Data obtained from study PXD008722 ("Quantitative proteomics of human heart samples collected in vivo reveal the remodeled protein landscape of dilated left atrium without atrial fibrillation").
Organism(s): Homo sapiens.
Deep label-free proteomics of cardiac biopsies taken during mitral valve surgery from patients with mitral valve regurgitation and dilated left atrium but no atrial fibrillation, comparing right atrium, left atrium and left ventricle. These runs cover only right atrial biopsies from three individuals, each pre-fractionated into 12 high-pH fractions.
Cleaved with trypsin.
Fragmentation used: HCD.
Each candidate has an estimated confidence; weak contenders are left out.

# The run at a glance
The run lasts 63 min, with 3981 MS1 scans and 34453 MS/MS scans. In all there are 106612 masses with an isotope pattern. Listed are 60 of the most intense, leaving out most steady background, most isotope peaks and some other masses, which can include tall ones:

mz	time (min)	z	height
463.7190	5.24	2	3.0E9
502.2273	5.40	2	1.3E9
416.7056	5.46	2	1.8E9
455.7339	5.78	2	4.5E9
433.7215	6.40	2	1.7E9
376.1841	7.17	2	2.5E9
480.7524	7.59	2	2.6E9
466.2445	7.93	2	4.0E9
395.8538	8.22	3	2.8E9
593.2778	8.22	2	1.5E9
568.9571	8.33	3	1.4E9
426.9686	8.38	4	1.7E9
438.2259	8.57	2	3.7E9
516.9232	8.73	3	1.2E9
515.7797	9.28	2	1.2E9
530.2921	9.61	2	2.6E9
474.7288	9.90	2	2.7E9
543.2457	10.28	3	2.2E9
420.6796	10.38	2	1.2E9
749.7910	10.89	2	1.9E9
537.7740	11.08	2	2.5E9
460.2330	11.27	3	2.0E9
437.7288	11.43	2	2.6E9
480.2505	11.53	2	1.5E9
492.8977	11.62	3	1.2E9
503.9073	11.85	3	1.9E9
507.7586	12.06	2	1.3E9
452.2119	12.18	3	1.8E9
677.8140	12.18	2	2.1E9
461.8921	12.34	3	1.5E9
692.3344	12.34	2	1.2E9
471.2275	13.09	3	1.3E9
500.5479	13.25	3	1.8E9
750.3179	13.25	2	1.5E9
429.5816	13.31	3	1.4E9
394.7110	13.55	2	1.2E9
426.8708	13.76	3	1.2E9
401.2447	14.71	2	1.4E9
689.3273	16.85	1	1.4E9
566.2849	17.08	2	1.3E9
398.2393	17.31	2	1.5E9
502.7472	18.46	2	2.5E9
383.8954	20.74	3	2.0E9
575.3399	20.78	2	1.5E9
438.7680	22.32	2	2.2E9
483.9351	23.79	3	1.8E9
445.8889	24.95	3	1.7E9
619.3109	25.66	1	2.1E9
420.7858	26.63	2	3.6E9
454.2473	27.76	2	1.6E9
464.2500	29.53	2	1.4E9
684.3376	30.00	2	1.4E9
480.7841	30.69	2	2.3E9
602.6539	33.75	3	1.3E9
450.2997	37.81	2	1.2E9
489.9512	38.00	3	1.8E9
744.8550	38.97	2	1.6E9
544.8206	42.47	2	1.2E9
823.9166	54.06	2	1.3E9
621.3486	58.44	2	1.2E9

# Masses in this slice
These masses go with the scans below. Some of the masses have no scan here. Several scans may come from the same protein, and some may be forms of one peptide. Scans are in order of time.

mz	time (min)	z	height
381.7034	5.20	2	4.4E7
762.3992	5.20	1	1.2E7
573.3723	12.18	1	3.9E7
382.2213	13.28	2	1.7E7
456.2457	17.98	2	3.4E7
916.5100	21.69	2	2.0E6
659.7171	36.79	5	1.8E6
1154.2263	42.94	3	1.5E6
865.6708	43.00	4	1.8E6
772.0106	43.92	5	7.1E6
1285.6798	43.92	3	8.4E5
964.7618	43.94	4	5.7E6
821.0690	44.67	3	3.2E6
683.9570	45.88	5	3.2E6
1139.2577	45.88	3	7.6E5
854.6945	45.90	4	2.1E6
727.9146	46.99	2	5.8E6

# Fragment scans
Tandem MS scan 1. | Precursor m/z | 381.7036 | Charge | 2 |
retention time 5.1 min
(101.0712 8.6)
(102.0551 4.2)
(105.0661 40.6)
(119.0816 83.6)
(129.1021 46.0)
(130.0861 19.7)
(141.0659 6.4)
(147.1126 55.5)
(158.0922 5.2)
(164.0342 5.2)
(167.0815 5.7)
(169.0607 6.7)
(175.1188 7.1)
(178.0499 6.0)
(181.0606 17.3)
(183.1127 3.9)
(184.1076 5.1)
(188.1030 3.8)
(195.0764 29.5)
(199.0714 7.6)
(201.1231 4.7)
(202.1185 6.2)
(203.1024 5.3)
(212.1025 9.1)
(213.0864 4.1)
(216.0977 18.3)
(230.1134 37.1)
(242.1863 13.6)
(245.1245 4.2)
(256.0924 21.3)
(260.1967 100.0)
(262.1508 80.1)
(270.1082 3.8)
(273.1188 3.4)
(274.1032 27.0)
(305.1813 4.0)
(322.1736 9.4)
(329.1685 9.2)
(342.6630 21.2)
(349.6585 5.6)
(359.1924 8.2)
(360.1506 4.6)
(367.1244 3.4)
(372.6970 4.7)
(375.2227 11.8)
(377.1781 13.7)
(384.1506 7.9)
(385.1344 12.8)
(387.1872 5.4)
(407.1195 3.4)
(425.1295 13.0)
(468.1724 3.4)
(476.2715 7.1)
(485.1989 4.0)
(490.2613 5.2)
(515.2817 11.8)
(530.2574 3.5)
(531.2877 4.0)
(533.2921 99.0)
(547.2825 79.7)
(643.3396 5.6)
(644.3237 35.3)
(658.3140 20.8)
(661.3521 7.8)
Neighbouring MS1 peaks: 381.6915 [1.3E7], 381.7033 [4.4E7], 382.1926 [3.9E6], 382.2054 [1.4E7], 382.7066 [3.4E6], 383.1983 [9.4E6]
Assigned peaks: {"y1 +K": 147.11, "y2 +L": 260.20, "y3 +D": 375.22, "y4 +T": 476.27, "y5 +G": 533.29, "y6 +Q": 661.35, "b2 +TQ": 230.11, "y1-H2O": 129.10, "y1-NH3": 130.09, "y2-H2O": 242.19, "y5-H2O": 515.28, "y6-H2O": 643.34, "y6-NH3": 644.32, "y6-H2O^2": 322.17, "b2-H2O": 212.10, "b2-NH3": 213.09, "b3-NH3": 270.11, "b5-H2O": 485.20, "a2": 202.12, "p-H2O^2": 372.70, "int. GTD-H2O": 256.09, "int. GTD": 274.10, "int. GTDL": 387.19, "imm Q": 101.07}
Rank 1: TQGTDLK, near certain, 99%
Protein: Muscular LMNA-interacting protein (MLIP, Q5VWP3)

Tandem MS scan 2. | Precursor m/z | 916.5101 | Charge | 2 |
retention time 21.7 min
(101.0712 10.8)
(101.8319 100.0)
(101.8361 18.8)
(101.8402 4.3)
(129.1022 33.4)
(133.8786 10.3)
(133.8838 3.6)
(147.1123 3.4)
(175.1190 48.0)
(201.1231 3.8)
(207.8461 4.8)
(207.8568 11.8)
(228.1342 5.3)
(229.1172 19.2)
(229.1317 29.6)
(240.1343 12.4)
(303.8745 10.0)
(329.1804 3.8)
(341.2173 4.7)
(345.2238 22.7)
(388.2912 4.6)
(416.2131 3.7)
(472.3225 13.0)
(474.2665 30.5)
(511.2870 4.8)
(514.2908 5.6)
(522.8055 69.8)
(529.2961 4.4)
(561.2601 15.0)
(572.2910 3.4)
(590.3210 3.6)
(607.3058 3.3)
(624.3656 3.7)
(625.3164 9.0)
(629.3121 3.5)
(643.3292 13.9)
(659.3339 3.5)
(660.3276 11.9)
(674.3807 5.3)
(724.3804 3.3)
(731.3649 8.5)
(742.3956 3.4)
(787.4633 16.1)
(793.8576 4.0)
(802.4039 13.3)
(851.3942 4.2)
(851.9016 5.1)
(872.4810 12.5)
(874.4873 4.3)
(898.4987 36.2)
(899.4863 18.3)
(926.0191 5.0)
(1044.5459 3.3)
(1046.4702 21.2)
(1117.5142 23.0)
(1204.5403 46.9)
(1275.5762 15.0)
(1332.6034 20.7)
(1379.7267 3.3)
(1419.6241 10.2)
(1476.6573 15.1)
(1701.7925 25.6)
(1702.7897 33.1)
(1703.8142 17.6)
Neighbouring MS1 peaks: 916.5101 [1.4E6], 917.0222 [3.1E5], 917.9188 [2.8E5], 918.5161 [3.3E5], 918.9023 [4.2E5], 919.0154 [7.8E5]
Assigned peaks: nothing assigned
Rank 1: no confident match
Part of the spectrum fits: LDQGSGASAEDAAVQEER [z=2] - y1 175.12, b2 229.12, y4 561.26, y5 660.33, y6 731.36, y7 802.40, y9 1046.47, y10 1117.51, y11 1204.54, y12 1275.58, y13 1332.60, y15 1476.66

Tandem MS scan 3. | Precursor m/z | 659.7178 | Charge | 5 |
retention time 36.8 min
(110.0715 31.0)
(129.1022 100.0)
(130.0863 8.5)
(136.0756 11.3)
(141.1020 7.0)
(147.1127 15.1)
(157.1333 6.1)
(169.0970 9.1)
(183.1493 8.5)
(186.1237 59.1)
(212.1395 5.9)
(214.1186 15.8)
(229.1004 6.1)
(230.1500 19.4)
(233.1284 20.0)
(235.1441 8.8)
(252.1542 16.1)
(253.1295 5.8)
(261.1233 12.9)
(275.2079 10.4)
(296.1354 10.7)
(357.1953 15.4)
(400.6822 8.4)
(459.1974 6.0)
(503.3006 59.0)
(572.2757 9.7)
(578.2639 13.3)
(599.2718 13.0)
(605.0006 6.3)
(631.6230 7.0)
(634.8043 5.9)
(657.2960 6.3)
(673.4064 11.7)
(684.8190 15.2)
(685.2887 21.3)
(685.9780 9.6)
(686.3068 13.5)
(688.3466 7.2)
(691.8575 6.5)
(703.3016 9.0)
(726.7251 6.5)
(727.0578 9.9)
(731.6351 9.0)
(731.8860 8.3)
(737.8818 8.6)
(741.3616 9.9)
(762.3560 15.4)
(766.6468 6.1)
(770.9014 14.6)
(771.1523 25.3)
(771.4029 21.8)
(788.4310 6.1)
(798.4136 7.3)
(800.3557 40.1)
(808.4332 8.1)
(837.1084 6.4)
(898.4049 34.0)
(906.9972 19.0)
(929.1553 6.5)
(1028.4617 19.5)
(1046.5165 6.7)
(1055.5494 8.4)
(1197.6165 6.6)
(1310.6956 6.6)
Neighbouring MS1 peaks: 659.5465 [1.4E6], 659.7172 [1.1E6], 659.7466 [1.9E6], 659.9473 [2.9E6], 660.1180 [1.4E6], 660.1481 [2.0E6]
Assigned peaks: nothing assigned
Rank 1: no confident match

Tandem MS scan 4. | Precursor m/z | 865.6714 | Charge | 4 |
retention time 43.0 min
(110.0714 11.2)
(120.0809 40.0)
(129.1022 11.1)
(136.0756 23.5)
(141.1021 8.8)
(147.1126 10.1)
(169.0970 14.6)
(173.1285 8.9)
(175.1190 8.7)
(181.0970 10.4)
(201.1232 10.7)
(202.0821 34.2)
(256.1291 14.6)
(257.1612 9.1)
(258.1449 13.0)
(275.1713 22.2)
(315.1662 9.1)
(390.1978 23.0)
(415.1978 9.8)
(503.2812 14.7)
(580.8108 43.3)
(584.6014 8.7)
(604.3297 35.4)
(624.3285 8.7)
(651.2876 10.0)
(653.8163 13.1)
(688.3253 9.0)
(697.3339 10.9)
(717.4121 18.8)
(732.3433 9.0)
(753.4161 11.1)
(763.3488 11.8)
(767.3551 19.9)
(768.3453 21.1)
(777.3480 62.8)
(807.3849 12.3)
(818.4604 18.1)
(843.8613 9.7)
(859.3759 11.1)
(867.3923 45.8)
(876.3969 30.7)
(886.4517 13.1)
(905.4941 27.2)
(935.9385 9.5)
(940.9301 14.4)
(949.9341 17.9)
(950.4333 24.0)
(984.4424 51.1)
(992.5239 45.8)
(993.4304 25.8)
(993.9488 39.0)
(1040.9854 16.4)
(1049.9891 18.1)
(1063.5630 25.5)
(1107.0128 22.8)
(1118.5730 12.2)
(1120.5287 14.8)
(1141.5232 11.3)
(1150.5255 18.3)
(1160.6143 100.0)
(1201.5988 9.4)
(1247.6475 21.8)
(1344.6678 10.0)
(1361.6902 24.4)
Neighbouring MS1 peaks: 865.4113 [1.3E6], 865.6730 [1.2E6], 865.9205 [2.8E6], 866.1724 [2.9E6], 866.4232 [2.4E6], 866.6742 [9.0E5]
Assigned peaks: {"y1 +K": 147.11, "y2 +Q": 275.17, "y3 +D": 390.20, "y4 +L": 503.28, "y5 +T": 604.33, "y6 +L": 717.41, "y7 +T": 818.46, "y8 +S": 905.49, "y9 +S": 992.52, "y10 +A": 1063.56, "y11 +P": 1160.61, "y11^2": 580.81, "y12 +S": 1247.65, "y12^2": 624.33, "y13 +N": 1361.69, "b2 +SN": 202.08, "b6": 651.29, "b7 +R": 807.38, "b12^2": 653.82, "b13^2 +S": 697.33, "b14^2 +C[+57.0215]": 777.35, "b16^2 +PT": 876.40, "b16^3": 584.60, "b17^2 +F": 949.93, "b19^2 +SL": 1049.99, "b20^2 +N": 1107.01, "b21^2 +S": 1150.53, "b21^3": 767.36, "y1-H2O": 129.10, "y2-H2O": 257.16, "y2-NH3": 258.14, "y13-NH3": 1344.67, "b10-H2O": 1120.53, "b13-H2O^2": 688.33, "b14-H2O^2": 768.35, "b16-H2O^2": 867.39, "b17-H2O^2": 940.93, "b18-H2O^2": 984.44, "b19-H2O^2": 1040.99, "b21-H2O^2": 1141.52, "int. PA-CO": 141.10, "int. PA": 169.10, "int. SL-CO": 173.13, "int. SL": 201.12, "int. SPA": 256.13, "int. SLN": 315.17, "imm H": 110.07, "imm F": 120.08, "b17^2+i": 950.43}
Rank 1: SNPSHQRPFSPASC[+57.0215]PTFSLNSPASSTLTLDQK, near certain, 99%
Protein: Muscular LMNA-interacting protein (MLIP, Q5VWP3)

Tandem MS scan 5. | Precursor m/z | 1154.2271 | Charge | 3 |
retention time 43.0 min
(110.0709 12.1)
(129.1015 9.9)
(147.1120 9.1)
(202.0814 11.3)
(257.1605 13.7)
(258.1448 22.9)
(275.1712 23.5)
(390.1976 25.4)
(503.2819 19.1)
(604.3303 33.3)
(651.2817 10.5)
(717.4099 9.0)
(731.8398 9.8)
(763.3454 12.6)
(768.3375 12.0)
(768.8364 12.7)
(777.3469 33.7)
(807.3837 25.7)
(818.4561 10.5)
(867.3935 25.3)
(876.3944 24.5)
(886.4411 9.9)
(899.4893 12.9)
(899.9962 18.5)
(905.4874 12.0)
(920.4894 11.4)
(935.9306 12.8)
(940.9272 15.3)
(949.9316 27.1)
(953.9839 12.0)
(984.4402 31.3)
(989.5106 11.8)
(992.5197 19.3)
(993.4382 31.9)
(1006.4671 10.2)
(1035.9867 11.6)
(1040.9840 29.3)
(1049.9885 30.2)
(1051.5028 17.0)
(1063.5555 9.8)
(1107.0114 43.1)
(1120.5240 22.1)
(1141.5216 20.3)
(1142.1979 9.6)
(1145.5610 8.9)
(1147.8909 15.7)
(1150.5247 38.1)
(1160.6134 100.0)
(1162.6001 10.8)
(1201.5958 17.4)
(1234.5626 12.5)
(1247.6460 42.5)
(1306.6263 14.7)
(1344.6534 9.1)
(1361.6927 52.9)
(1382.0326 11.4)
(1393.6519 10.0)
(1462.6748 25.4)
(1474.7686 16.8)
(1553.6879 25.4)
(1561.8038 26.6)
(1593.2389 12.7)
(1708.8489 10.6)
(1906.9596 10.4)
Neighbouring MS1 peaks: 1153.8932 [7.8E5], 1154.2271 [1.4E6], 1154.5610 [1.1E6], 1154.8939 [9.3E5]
Assigned peaks: {"y1 +K": 147.11, "y2 +Q": 275.17, "y3 +D": 390.20, "y4 +L": 503.28, "y5 +T": 604.33, "y6 +L": 717.41, "y7 +T": 818.46, "y8 +S": 905.49, "y9 +S": 992.52, "y10 +A": 1063.56, "y11 +P": 1160.61, "y12 +S": 1247.65, "y13 +N": 1361.69, "y14 +L": 1474.77, "y15 +S": 1561.80, "y16 +F": 1708.85, "y18 +PT": 1906.96, "y18^2": 953.98, "b2 +SN": 202.08, "b6": 651.28, "b7 +R": 807.38, "b9 +PF": 1051.50, "b12 +SPA": 1306.63, "b13 +S": 1393.65, "b14 +C[+57.0215]": 1553.69, "b14^2": 777.35, "b16^2 +PT": 876.39, "b17^2 +F": 949.93, "b18^2 +S": 993.44, "b19^2 +L": 1049.99, "b20^2 +N": 1107.01, "b21^2 +S": 1150.52, "b23^2 +PA": 1234.56, "b30^2": 1593.24, "y1-H2O": 129.10, "y2-H2O": 257.16, "y2-NH3": 258.14, "y13-NH3": 1344.65, "b10-H2O": 1120.52, "b14-H2O^2": 768.34, "b14-NH3^2": 768.84, "b16-H2O^2": 867.39, "b17-H2O^2": 940.93, "b18-H2O^2": 984.44, "b19-H2O^2": 1040.98, "b21-H2O^2": 1141.52, "p-H2O^3": 1147.89, "imm H": 110.07}
Rank 1: SNPSHQRPFSPASC[+57.0215]PTFSLNSPASSTLTLDQK picked at isotope +1, near certain, 99%
Protein: Muscular LMNA-interacting protein (MLIP, Q5VWP3)

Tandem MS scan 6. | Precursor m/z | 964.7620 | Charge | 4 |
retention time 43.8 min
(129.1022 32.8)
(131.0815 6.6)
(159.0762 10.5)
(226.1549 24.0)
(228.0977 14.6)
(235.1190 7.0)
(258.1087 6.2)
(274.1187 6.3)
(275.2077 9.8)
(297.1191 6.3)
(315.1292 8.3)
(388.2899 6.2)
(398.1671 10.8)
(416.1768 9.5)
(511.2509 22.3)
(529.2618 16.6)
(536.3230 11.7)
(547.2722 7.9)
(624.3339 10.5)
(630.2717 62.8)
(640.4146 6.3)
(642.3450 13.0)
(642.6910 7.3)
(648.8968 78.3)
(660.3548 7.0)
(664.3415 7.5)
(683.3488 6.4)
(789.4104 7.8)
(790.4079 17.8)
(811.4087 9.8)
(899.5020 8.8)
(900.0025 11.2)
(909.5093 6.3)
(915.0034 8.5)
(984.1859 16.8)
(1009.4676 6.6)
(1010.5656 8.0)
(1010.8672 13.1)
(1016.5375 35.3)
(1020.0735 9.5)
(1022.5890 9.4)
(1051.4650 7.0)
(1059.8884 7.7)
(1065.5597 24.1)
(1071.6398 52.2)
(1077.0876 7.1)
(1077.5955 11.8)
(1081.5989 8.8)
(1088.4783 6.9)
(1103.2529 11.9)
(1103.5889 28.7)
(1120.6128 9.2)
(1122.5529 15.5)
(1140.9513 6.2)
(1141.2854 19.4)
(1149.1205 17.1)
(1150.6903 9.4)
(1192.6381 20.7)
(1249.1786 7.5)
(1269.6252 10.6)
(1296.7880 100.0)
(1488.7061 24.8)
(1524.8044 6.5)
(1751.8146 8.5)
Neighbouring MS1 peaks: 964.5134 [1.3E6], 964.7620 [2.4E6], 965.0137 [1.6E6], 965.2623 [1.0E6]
Assigned peaks: {"y2 +KK": 275.21, "y3 +L": 388.29, "y10": 1071.64, "y10^2": 536.32, "y12 +PK": 1296.79, "y12^2": 648.90, "y18^2": 915.00, "y19^3 +P": 642.69, "y20^2 +L": 1020.07, "y21^2 +N": 1077.09, "y22^2 +S": 1120.61, "y23^2 +G": 1149.12, "y24^2 +S": 1192.64, "y25^2 +L": 1249.18, "y29^3": 984.19, "y30^3 +P": 1016.54, "y31^3 +F": 1065.56, "y32^3 +L": 1103.25, "y33^3 +L": 1140.95, "b2 +GT": 159.08, "b6": 547.27, "b7 +L": 660.35, "y1-H2O": 129.10, "b3-H2O": 228.10, "b4-H2O": 315.13, "b5-H2O": 416.18, "b6-H2O": 529.26, "b7-H2O": 642.35, "b8-H2O": 789.41, "a2": 131.08, "int. PK": 226.15, "int. PH": 235.12, "int. AAD": 258.11, "int. PHSTQL": 664.34, "b8-H2O+i": 790.41, "y21^2+i": 1077.60, "y32^3+i": 1103.59, "y33^3+i": 1141.29}
Rank 1: GTSSTLLFPHSTQLSGSNLPSSTAADPKPGLTSEVLKK picked at isotope +2, very likely, 90%
Protein: Muscular LMNA-interacting protein (MLIP, Q5VWP3)

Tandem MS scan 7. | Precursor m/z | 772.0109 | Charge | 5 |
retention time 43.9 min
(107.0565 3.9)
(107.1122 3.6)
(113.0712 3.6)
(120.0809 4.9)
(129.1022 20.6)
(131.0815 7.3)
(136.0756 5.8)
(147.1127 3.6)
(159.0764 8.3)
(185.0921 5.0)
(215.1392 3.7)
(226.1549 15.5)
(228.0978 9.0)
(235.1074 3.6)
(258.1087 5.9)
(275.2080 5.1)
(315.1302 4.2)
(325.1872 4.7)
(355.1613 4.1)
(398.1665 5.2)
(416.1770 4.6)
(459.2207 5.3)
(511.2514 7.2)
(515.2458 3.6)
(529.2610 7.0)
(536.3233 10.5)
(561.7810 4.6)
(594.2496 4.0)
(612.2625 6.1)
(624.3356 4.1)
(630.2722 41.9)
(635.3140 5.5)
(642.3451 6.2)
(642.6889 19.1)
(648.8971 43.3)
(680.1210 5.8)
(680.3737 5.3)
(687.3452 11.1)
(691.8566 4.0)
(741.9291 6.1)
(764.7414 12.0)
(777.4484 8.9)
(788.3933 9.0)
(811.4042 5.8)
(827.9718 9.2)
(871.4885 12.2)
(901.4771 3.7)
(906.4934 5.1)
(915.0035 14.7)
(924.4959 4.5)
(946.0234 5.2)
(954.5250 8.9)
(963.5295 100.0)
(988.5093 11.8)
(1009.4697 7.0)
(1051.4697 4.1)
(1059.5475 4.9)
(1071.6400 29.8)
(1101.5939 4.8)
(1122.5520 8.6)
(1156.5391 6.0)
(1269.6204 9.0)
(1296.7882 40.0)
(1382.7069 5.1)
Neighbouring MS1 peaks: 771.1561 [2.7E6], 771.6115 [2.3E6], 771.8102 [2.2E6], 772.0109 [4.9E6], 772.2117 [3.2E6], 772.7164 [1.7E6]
Assigned peaks: {"y1 +K": 147.11, "y2 +K": 275.21, "y10": 1071.64, "y10^2": 536.32, "y12 +PK": 1296.79, "y12^2": 648.90, "y14^2 +AD": 741.93, "y15^2 +A": 777.45, "y16^2 +T": 827.97, "y17^2 +S": 871.49, "y18^2 +S": 915.00, "y19^2 +P": 963.53, "y19^3": 642.69, "b2 +GT": 159.08, "y1-H2O": 129.10, "y18-NH3^2": 906.49, "y19-H2O^2": 954.53, "b3-H2O": 228.10, "b4-H2O": 315.13, "b5-H2O": 416.18, "b6-H2O": 529.26, "b7-H2O": 642.35, "a2": 131.08, "int. PS": 185.09, "int. TL": 215.14, "int. PK": 226.15, "int. AAD": 258.11, "int. NLP": 325.19, "int. AADP": 355.16, "int. PSSTAA": 515.25, "imm F": 120.08}
Rank 1: GTSSTLLFPHSTQLSGSNLPSSTAADPKPGLTSEVLKK picked at isotope +2, very likely, 90%
Protein: Muscular LMNA-interacting protein (MLIP, Q5VWP3)

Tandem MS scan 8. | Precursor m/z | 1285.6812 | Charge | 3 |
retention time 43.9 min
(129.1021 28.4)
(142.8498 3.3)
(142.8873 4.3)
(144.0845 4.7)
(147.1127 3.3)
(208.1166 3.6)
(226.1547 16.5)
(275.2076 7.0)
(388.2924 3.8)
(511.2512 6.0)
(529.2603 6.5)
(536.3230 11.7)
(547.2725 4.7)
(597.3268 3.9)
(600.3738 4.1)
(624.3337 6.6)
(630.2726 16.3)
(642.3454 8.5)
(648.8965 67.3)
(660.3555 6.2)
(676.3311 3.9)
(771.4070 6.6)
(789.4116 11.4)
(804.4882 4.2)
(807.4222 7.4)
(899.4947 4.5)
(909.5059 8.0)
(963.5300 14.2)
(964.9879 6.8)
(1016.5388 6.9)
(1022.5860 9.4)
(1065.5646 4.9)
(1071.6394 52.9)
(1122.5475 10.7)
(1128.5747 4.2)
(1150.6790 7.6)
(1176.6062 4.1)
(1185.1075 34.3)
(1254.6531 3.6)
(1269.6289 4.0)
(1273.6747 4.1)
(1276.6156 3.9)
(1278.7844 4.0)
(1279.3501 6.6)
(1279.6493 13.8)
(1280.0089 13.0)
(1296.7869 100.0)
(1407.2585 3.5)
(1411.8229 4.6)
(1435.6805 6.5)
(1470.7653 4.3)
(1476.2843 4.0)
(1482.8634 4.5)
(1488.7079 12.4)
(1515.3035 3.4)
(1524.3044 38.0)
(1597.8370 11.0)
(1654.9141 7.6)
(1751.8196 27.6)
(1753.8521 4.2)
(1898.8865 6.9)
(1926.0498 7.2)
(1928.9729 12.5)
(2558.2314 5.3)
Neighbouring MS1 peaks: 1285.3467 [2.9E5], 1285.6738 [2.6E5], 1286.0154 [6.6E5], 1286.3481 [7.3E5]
Assigned peaks: {"y1 +K": 147.11, "y2 +K": 275.21, "y3 +L": 388.29, "y7": 804.49, "y10 +PGL": 1071.64, "y10^2": 536.32, "y11^2 +K": 600.37, "y12 +P": 1296.79, "y12^2": 648.90, "y13 +D": 1411.82, "y14 +A": 1482.86, "y19": 1926.05, "y19^2": 963.53, "y28^2": 1407.26, "y30^2 +PH": 1524.30, "y31^2 +F": 1597.84, "b6": 547.27, "b7 +L": 660.36, "b8 +F": 807.42, "b11 +PHS": 1128.57, "b14 +TQL": 1470.77, "b19": 1928.97, "b19^2": 964.99, "b26": 2558.23, "y1-H2O": 129.10, "y12-H2O": 1278.78, "y30-H2O^2": 1515.30, "b6-H2O": 529.26, "b7-H2O": 642.35, "b8-H2O": 789.41, "p-H2O^3": 1279.35, "int. PK": 226.15}
Rank 1: GTSSTLLFPHSTQLSGSNLPSSTAADPKPGLTSEVLKK picked at isotope +1, very likely, 90%
Protein: Muscular LMNA-interacting protein (MLIP, Q5VWP3)

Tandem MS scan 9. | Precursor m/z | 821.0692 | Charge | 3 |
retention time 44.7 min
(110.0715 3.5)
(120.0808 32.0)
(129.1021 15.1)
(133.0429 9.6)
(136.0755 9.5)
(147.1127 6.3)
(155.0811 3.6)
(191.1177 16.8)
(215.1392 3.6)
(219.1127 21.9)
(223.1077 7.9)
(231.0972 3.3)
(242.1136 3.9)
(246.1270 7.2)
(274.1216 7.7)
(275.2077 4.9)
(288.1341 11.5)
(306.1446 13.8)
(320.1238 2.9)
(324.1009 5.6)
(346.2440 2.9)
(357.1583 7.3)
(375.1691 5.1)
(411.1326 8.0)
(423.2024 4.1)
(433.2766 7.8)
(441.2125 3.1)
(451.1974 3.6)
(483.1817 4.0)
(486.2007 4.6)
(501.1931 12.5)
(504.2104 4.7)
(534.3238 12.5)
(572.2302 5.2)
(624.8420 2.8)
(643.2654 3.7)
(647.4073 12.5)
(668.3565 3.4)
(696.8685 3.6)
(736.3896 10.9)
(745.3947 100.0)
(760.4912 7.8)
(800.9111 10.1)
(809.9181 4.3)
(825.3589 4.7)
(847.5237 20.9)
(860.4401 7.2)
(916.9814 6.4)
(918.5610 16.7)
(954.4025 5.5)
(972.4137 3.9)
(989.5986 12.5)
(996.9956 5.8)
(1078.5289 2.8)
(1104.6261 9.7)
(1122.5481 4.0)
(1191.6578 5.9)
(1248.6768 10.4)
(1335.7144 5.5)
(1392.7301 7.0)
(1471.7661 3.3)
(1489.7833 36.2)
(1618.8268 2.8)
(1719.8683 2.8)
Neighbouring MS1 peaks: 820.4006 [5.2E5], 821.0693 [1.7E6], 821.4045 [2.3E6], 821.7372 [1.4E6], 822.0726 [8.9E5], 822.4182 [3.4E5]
Assigned peaks: {"y1 +K": 147.11, "y2 +K": 275.21, "y3 +A": 346.24, "y4 +S": 433.28, "y5 +T": 534.32, "y6 +L": 647.41, "y7 +L": 760.49, "y8 +S": 847.52, "y9 +A": 918.56, "y10 +A": 989.60, "y11 +D": 1104.63, "y12 +S": 1191.66, "y13 +G": 1248.68, "y13^2": 624.84, "y14 +S": 1335.71, "y14^2": 668.36, "y15 +G": 1392.73, "y15^2": 696.87, "y16 +P": 1489.78, "y16^2": 745.39, "y17 +E": 1618.83, "y17^2": 809.92, "y18 +T": 1719.87, "y18^2": 860.44, "y19^2 +L": 916.98, "y20^2 +C[+57.0215]": 997.00, "y21^2 +Y": 1078.53, "b2 +FA": 219.11, "b3 +S": 306.14, "b8": 972.41, "y1-H2O": 129.10, "y16-H2O": 1471.77, "y16-H2O^2": 736.39, "y17-H2O^2": 800.91, "b3-H2O": 288.13, "b4-H2O": 451.20, "b7-H2O": 825.36, "b8-H2O": 954.40, "a2": 191.12, "int. PG": 155.08, "int. LT": 215.14, "int. TE": 231.10, "int. PGS": 242.11, "int. C[+57.0215]L-CO": 246.13, "int. C[+57.0215]L": 274.12, "int. YC[+57.0215]": 324.10, "int. C[+57.0215]LT-H2O": 357.16, "int. C[+57.0215]LT": 375.17, "int. SYC[+57.0215]": 411.13, "int. PGSGSD": 501.19, "int. C[+57.0215]LTE": 504.21, "imm F": 120.08, "imm C(cam)": 133.04, "imm Y": 136.08}
Rank 1: FASYC[+57.0215]LTEPGSGSDAASLLTSAKK, near certain, 99%
Protein: Isobutyryl-CoA dehydrogenase, mitochondrial (ACAD8, Q9UKU7)

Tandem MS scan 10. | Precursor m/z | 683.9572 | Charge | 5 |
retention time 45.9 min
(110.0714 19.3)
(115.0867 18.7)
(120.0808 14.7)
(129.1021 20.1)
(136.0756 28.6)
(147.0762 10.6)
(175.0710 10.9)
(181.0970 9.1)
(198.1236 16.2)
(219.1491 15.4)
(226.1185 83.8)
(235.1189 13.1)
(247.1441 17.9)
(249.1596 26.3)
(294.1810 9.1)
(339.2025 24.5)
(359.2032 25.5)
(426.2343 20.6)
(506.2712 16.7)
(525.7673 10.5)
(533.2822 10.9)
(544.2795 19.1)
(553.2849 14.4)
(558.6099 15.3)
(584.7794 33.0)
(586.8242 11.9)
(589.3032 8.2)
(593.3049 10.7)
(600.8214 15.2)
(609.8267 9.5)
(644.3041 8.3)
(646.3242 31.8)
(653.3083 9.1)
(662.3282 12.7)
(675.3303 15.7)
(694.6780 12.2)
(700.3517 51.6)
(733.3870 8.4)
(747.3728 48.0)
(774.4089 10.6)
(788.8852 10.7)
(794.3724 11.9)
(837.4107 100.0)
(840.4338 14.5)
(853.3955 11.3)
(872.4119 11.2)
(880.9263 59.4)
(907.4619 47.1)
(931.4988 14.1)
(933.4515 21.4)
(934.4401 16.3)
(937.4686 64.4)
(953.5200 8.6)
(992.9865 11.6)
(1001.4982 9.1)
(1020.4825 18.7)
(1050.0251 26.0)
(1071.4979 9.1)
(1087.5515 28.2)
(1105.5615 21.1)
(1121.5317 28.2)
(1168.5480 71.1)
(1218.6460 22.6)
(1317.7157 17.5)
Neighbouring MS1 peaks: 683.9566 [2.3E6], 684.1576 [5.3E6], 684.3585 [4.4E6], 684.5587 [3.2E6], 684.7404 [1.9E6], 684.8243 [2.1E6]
Assigned peaks: {"y3 +PSR": 359.20, "y8": 774.41, "y9 +C[+57.0215]": 934.44, "y10 +H": 1071.50, "y11 +P": 1168.55, "y11^2": 584.78, "y12^2 +H": 653.31, "y15^2 +SAL": 788.89, "y16^2 +P": 837.41, "y16^3": 558.61, "y17^2 +S": 880.93, "y18^2 +L": 937.47, "y19^2 +Q": 1001.50, "y20^2 +P": 1050.03, "y20^3": 700.35, "b2 +SS": 175.07, "b8": 794.37, "b9 +L": 907.46, "b11 +PT": 1105.56, "b11^2": 553.28, "b12 +L": 1218.65, "b12^2": 609.83, "b13 +V": 1317.72, "y12-H2O^2": 644.30, "y17-NH3^2": 872.41, "y19-NH3^2": 992.99, "b7-H2O": 662.33, "b11-H2O": 1087.55, "b11-H2O^2": 544.28, "b12-H2O^2": 600.82, "a2": 147.08, "int. PQ-CO": 198.12, "int. PQ": 226.12, "int. PH": 235.12, "int. PQL": 339.20, "int. NLPT": 426.23, "int. PSALH": 506.27, "int. PHANL": 533.28, "imm H": 110.07}
Rank 1: SSSLPHANLPTLVPQLSPSALHPHC[+57.0215]GSGTLPSR, near certain, 99%
Protein: Muscular LMNA-interacting protein (MLIP, Q5VWP3)

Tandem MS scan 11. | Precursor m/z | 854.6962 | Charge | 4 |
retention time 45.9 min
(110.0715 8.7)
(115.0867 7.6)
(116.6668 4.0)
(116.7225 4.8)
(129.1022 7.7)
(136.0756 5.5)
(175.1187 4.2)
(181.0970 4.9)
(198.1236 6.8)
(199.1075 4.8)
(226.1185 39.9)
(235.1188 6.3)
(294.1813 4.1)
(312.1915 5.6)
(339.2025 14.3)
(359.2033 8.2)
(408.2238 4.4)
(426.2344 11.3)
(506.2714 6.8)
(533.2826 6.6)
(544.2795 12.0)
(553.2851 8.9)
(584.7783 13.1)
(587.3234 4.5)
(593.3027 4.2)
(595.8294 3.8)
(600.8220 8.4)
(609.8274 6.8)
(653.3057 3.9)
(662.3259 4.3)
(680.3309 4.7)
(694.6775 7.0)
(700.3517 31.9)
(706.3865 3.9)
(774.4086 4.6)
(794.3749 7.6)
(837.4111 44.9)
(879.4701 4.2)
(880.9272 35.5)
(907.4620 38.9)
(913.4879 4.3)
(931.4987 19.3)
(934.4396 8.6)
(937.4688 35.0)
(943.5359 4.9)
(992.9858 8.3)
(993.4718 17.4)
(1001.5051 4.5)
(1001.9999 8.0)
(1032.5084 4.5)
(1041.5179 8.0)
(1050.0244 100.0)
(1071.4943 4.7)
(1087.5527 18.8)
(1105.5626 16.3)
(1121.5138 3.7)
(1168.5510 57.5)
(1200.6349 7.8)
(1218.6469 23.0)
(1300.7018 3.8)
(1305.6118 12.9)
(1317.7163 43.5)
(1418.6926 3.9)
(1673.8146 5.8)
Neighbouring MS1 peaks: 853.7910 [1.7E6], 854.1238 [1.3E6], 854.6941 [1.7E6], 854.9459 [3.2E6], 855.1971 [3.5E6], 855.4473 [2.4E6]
The same neutral mass as scan 10, in a different charge state and at about the same time. Shared peaks include scan 10's y11^2, y12^2, y16^2, y17^2, y18^2, y19^2, y20^2 and y20^3.
Assigned peaks: {"y1 +R": 175.12, "y3 +PS": 359.20, "y8": 774.41, "y9 +C[+57.0215]": 934.44, "y10 +H": 1071.49, "y11 +P": 1168.55, "y11^2": 584.78, "y12 +H": 1305.61, "y12^2": 653.31, "y13 +L": 1418.69, "y16 +PSA": 1673.81, "y16^2": 837.41, "y17^2 +S": 880.93, "y18^2 +L": 937.47, "y19^2 +Q": 1001.51, "y20^2 +P": 1050.02, "y20^3": 700.35, "b7": 680.33, "b8 +N": 794.37, "b9 +L": 907.46, "b11 +PT": 1105.56, "b11^2": 553.29, "b12 +L": 1218.65, "b12^2": 609.83, "b13 +V": 1317.72, "y19-NH3^2": 992.99, "y20-NH3^2": 1041.52, "b7-H2O": 662.33, "b11-H2O": 1087.55, "b11-H2O^2": 544.28, "b12-H2O": 1200.63, "b12-H2O^2": 600.82, "a9": 879.47, "int. PT-H2O": 181.10, "int. PQ-CO": 198.12, "int. PT": 199.11, "int. PQ": 226.12, "int. PH": 235.12, "int. LPT-H2O": 294.18, "int. LPT": 312.19, "int. PQL": 339.20, "int. NLPT": 426.23, "int. PSALH": 506.27, "int. PHANL": 533.28, "imm H": 110.07, "y19^2+i": 1002.00}
Rank 1: SSSLPHANLPTLVPQLSPSALHPHC[+57.0215]GSGTLPSR, near certain, 99%
Protein: Muscular LMNA-interacting protein (MLIP, Q5VWP3)

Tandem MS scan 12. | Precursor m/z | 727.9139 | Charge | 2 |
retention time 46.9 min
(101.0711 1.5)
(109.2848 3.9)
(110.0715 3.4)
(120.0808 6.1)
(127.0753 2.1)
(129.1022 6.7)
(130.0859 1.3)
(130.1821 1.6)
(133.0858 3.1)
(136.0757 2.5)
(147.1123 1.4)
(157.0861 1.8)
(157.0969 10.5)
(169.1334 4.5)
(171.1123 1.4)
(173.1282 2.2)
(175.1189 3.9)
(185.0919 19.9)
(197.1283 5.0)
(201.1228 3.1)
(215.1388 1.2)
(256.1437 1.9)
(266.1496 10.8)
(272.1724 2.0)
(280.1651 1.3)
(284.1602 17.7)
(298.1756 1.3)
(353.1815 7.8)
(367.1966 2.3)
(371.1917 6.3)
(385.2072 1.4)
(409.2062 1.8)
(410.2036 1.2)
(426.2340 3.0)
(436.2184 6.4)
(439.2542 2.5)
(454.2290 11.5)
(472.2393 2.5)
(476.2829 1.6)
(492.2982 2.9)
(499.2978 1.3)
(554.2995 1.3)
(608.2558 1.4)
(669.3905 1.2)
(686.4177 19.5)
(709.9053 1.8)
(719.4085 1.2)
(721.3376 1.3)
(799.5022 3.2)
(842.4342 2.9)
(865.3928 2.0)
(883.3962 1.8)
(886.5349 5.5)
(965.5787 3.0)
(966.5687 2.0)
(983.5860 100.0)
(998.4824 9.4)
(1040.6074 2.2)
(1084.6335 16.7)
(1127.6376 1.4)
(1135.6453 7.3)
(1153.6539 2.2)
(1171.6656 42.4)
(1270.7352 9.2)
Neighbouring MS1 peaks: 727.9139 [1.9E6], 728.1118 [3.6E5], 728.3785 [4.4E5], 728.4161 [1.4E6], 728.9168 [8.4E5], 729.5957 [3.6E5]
Assigned peaks: {"y1 +R": 175.12, "y4 +SLT": 476.28, "y6 +PI": 686.42, "y7 +L": 799.50, "y8 +S": 886.53, "y9 +P": 983.59, "y9^2": 492.30, "y10 +T": 1084.63, "y11 +S": 1171.67, "y12 +V": 1270.74, "b2 +SP": 185.09, "b3 +V": 284.16, "b4 +S": 371.19, "b5 +T": 472.24, "y6-NH3": 669.39, "y9-H2O": 965.58, "y9-NH3": 966.57, "y11-H2O": 1153.65, "b3-H2O": 266.15, "b4-H2O": 353.18, "b5-H2O": 454.23, "a2": 157.10, "int. PV-CO": 169.13, "int. SL-CO": 173.13, "int. PV": 197.13, "int. SL": 201.12, "int. LT": 215.14, "int. PSL-H2O": 280.17, "int. PSL": 298.18, "int. PVST": 385.21}
Rank 1: SPVSTPSLPISLTR, near certain, 99%
Protein: Muscular LMNA-interacting protein (MLIP, Q5VWP3)

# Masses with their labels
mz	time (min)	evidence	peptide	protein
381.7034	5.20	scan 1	TQGTDLK	MLIP
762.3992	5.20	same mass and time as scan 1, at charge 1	TQGTDLK	MLIP
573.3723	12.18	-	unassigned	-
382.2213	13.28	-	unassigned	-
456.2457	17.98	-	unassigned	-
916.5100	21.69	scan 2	unassigned	-
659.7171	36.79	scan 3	unassigned	-
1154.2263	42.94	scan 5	SNPSHQRPFSPASC[+57.0215]PTFSLNSPASSTLTLDQK picked at isotope +1	MLIP
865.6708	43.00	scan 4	SNPSHQRPFSPASC[+57.0215]PTFSLNSPASSTLTLDQK	MLIP
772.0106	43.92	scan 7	GTSSTLLFPHSTQLSGSNLPSSTAADPKPGLTSEVLKK picked at isotope +2	MLIP
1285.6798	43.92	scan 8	GTSSTLLFPHSTQLSGSNLPSSTAADPKPGLTSEVLKK picked at isotope +1	MLIP
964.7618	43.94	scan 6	GTSSTLLFPHSTQLSGSNLPSSTAADPKPGLTSEVLKK picked at isotope +2	MLIP
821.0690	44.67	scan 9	FASYC[+57.0215]LTEPGSGSDAASLLTSAKK	ACAD8
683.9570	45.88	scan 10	SSSLPHANLPTLVPQLSPSALHPHC[+57.0215]GSGTLPSR	MLIP
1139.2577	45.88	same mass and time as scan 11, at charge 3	SSSLPHANLPTLVPQLSPSALHPHC[+57.0215]GSGTLPSR	MLIP
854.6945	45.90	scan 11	SSSLPHANLPTLVPQLSPSALHPHC[+57.0215]GSGTLPSR	MLIP
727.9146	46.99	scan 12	SPVSTPSLPISLTR	MLIP

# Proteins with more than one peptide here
- Scans 1, 4, 5, 6, 7, 8, 10, 11 and 12: 5 peptides of Muscular LMNA-interacting protein (MLIP, Q5VWP3). These scans cover residues 190-196, 292-329, 423-454, 659-691 and 704-717 of its 993 residues.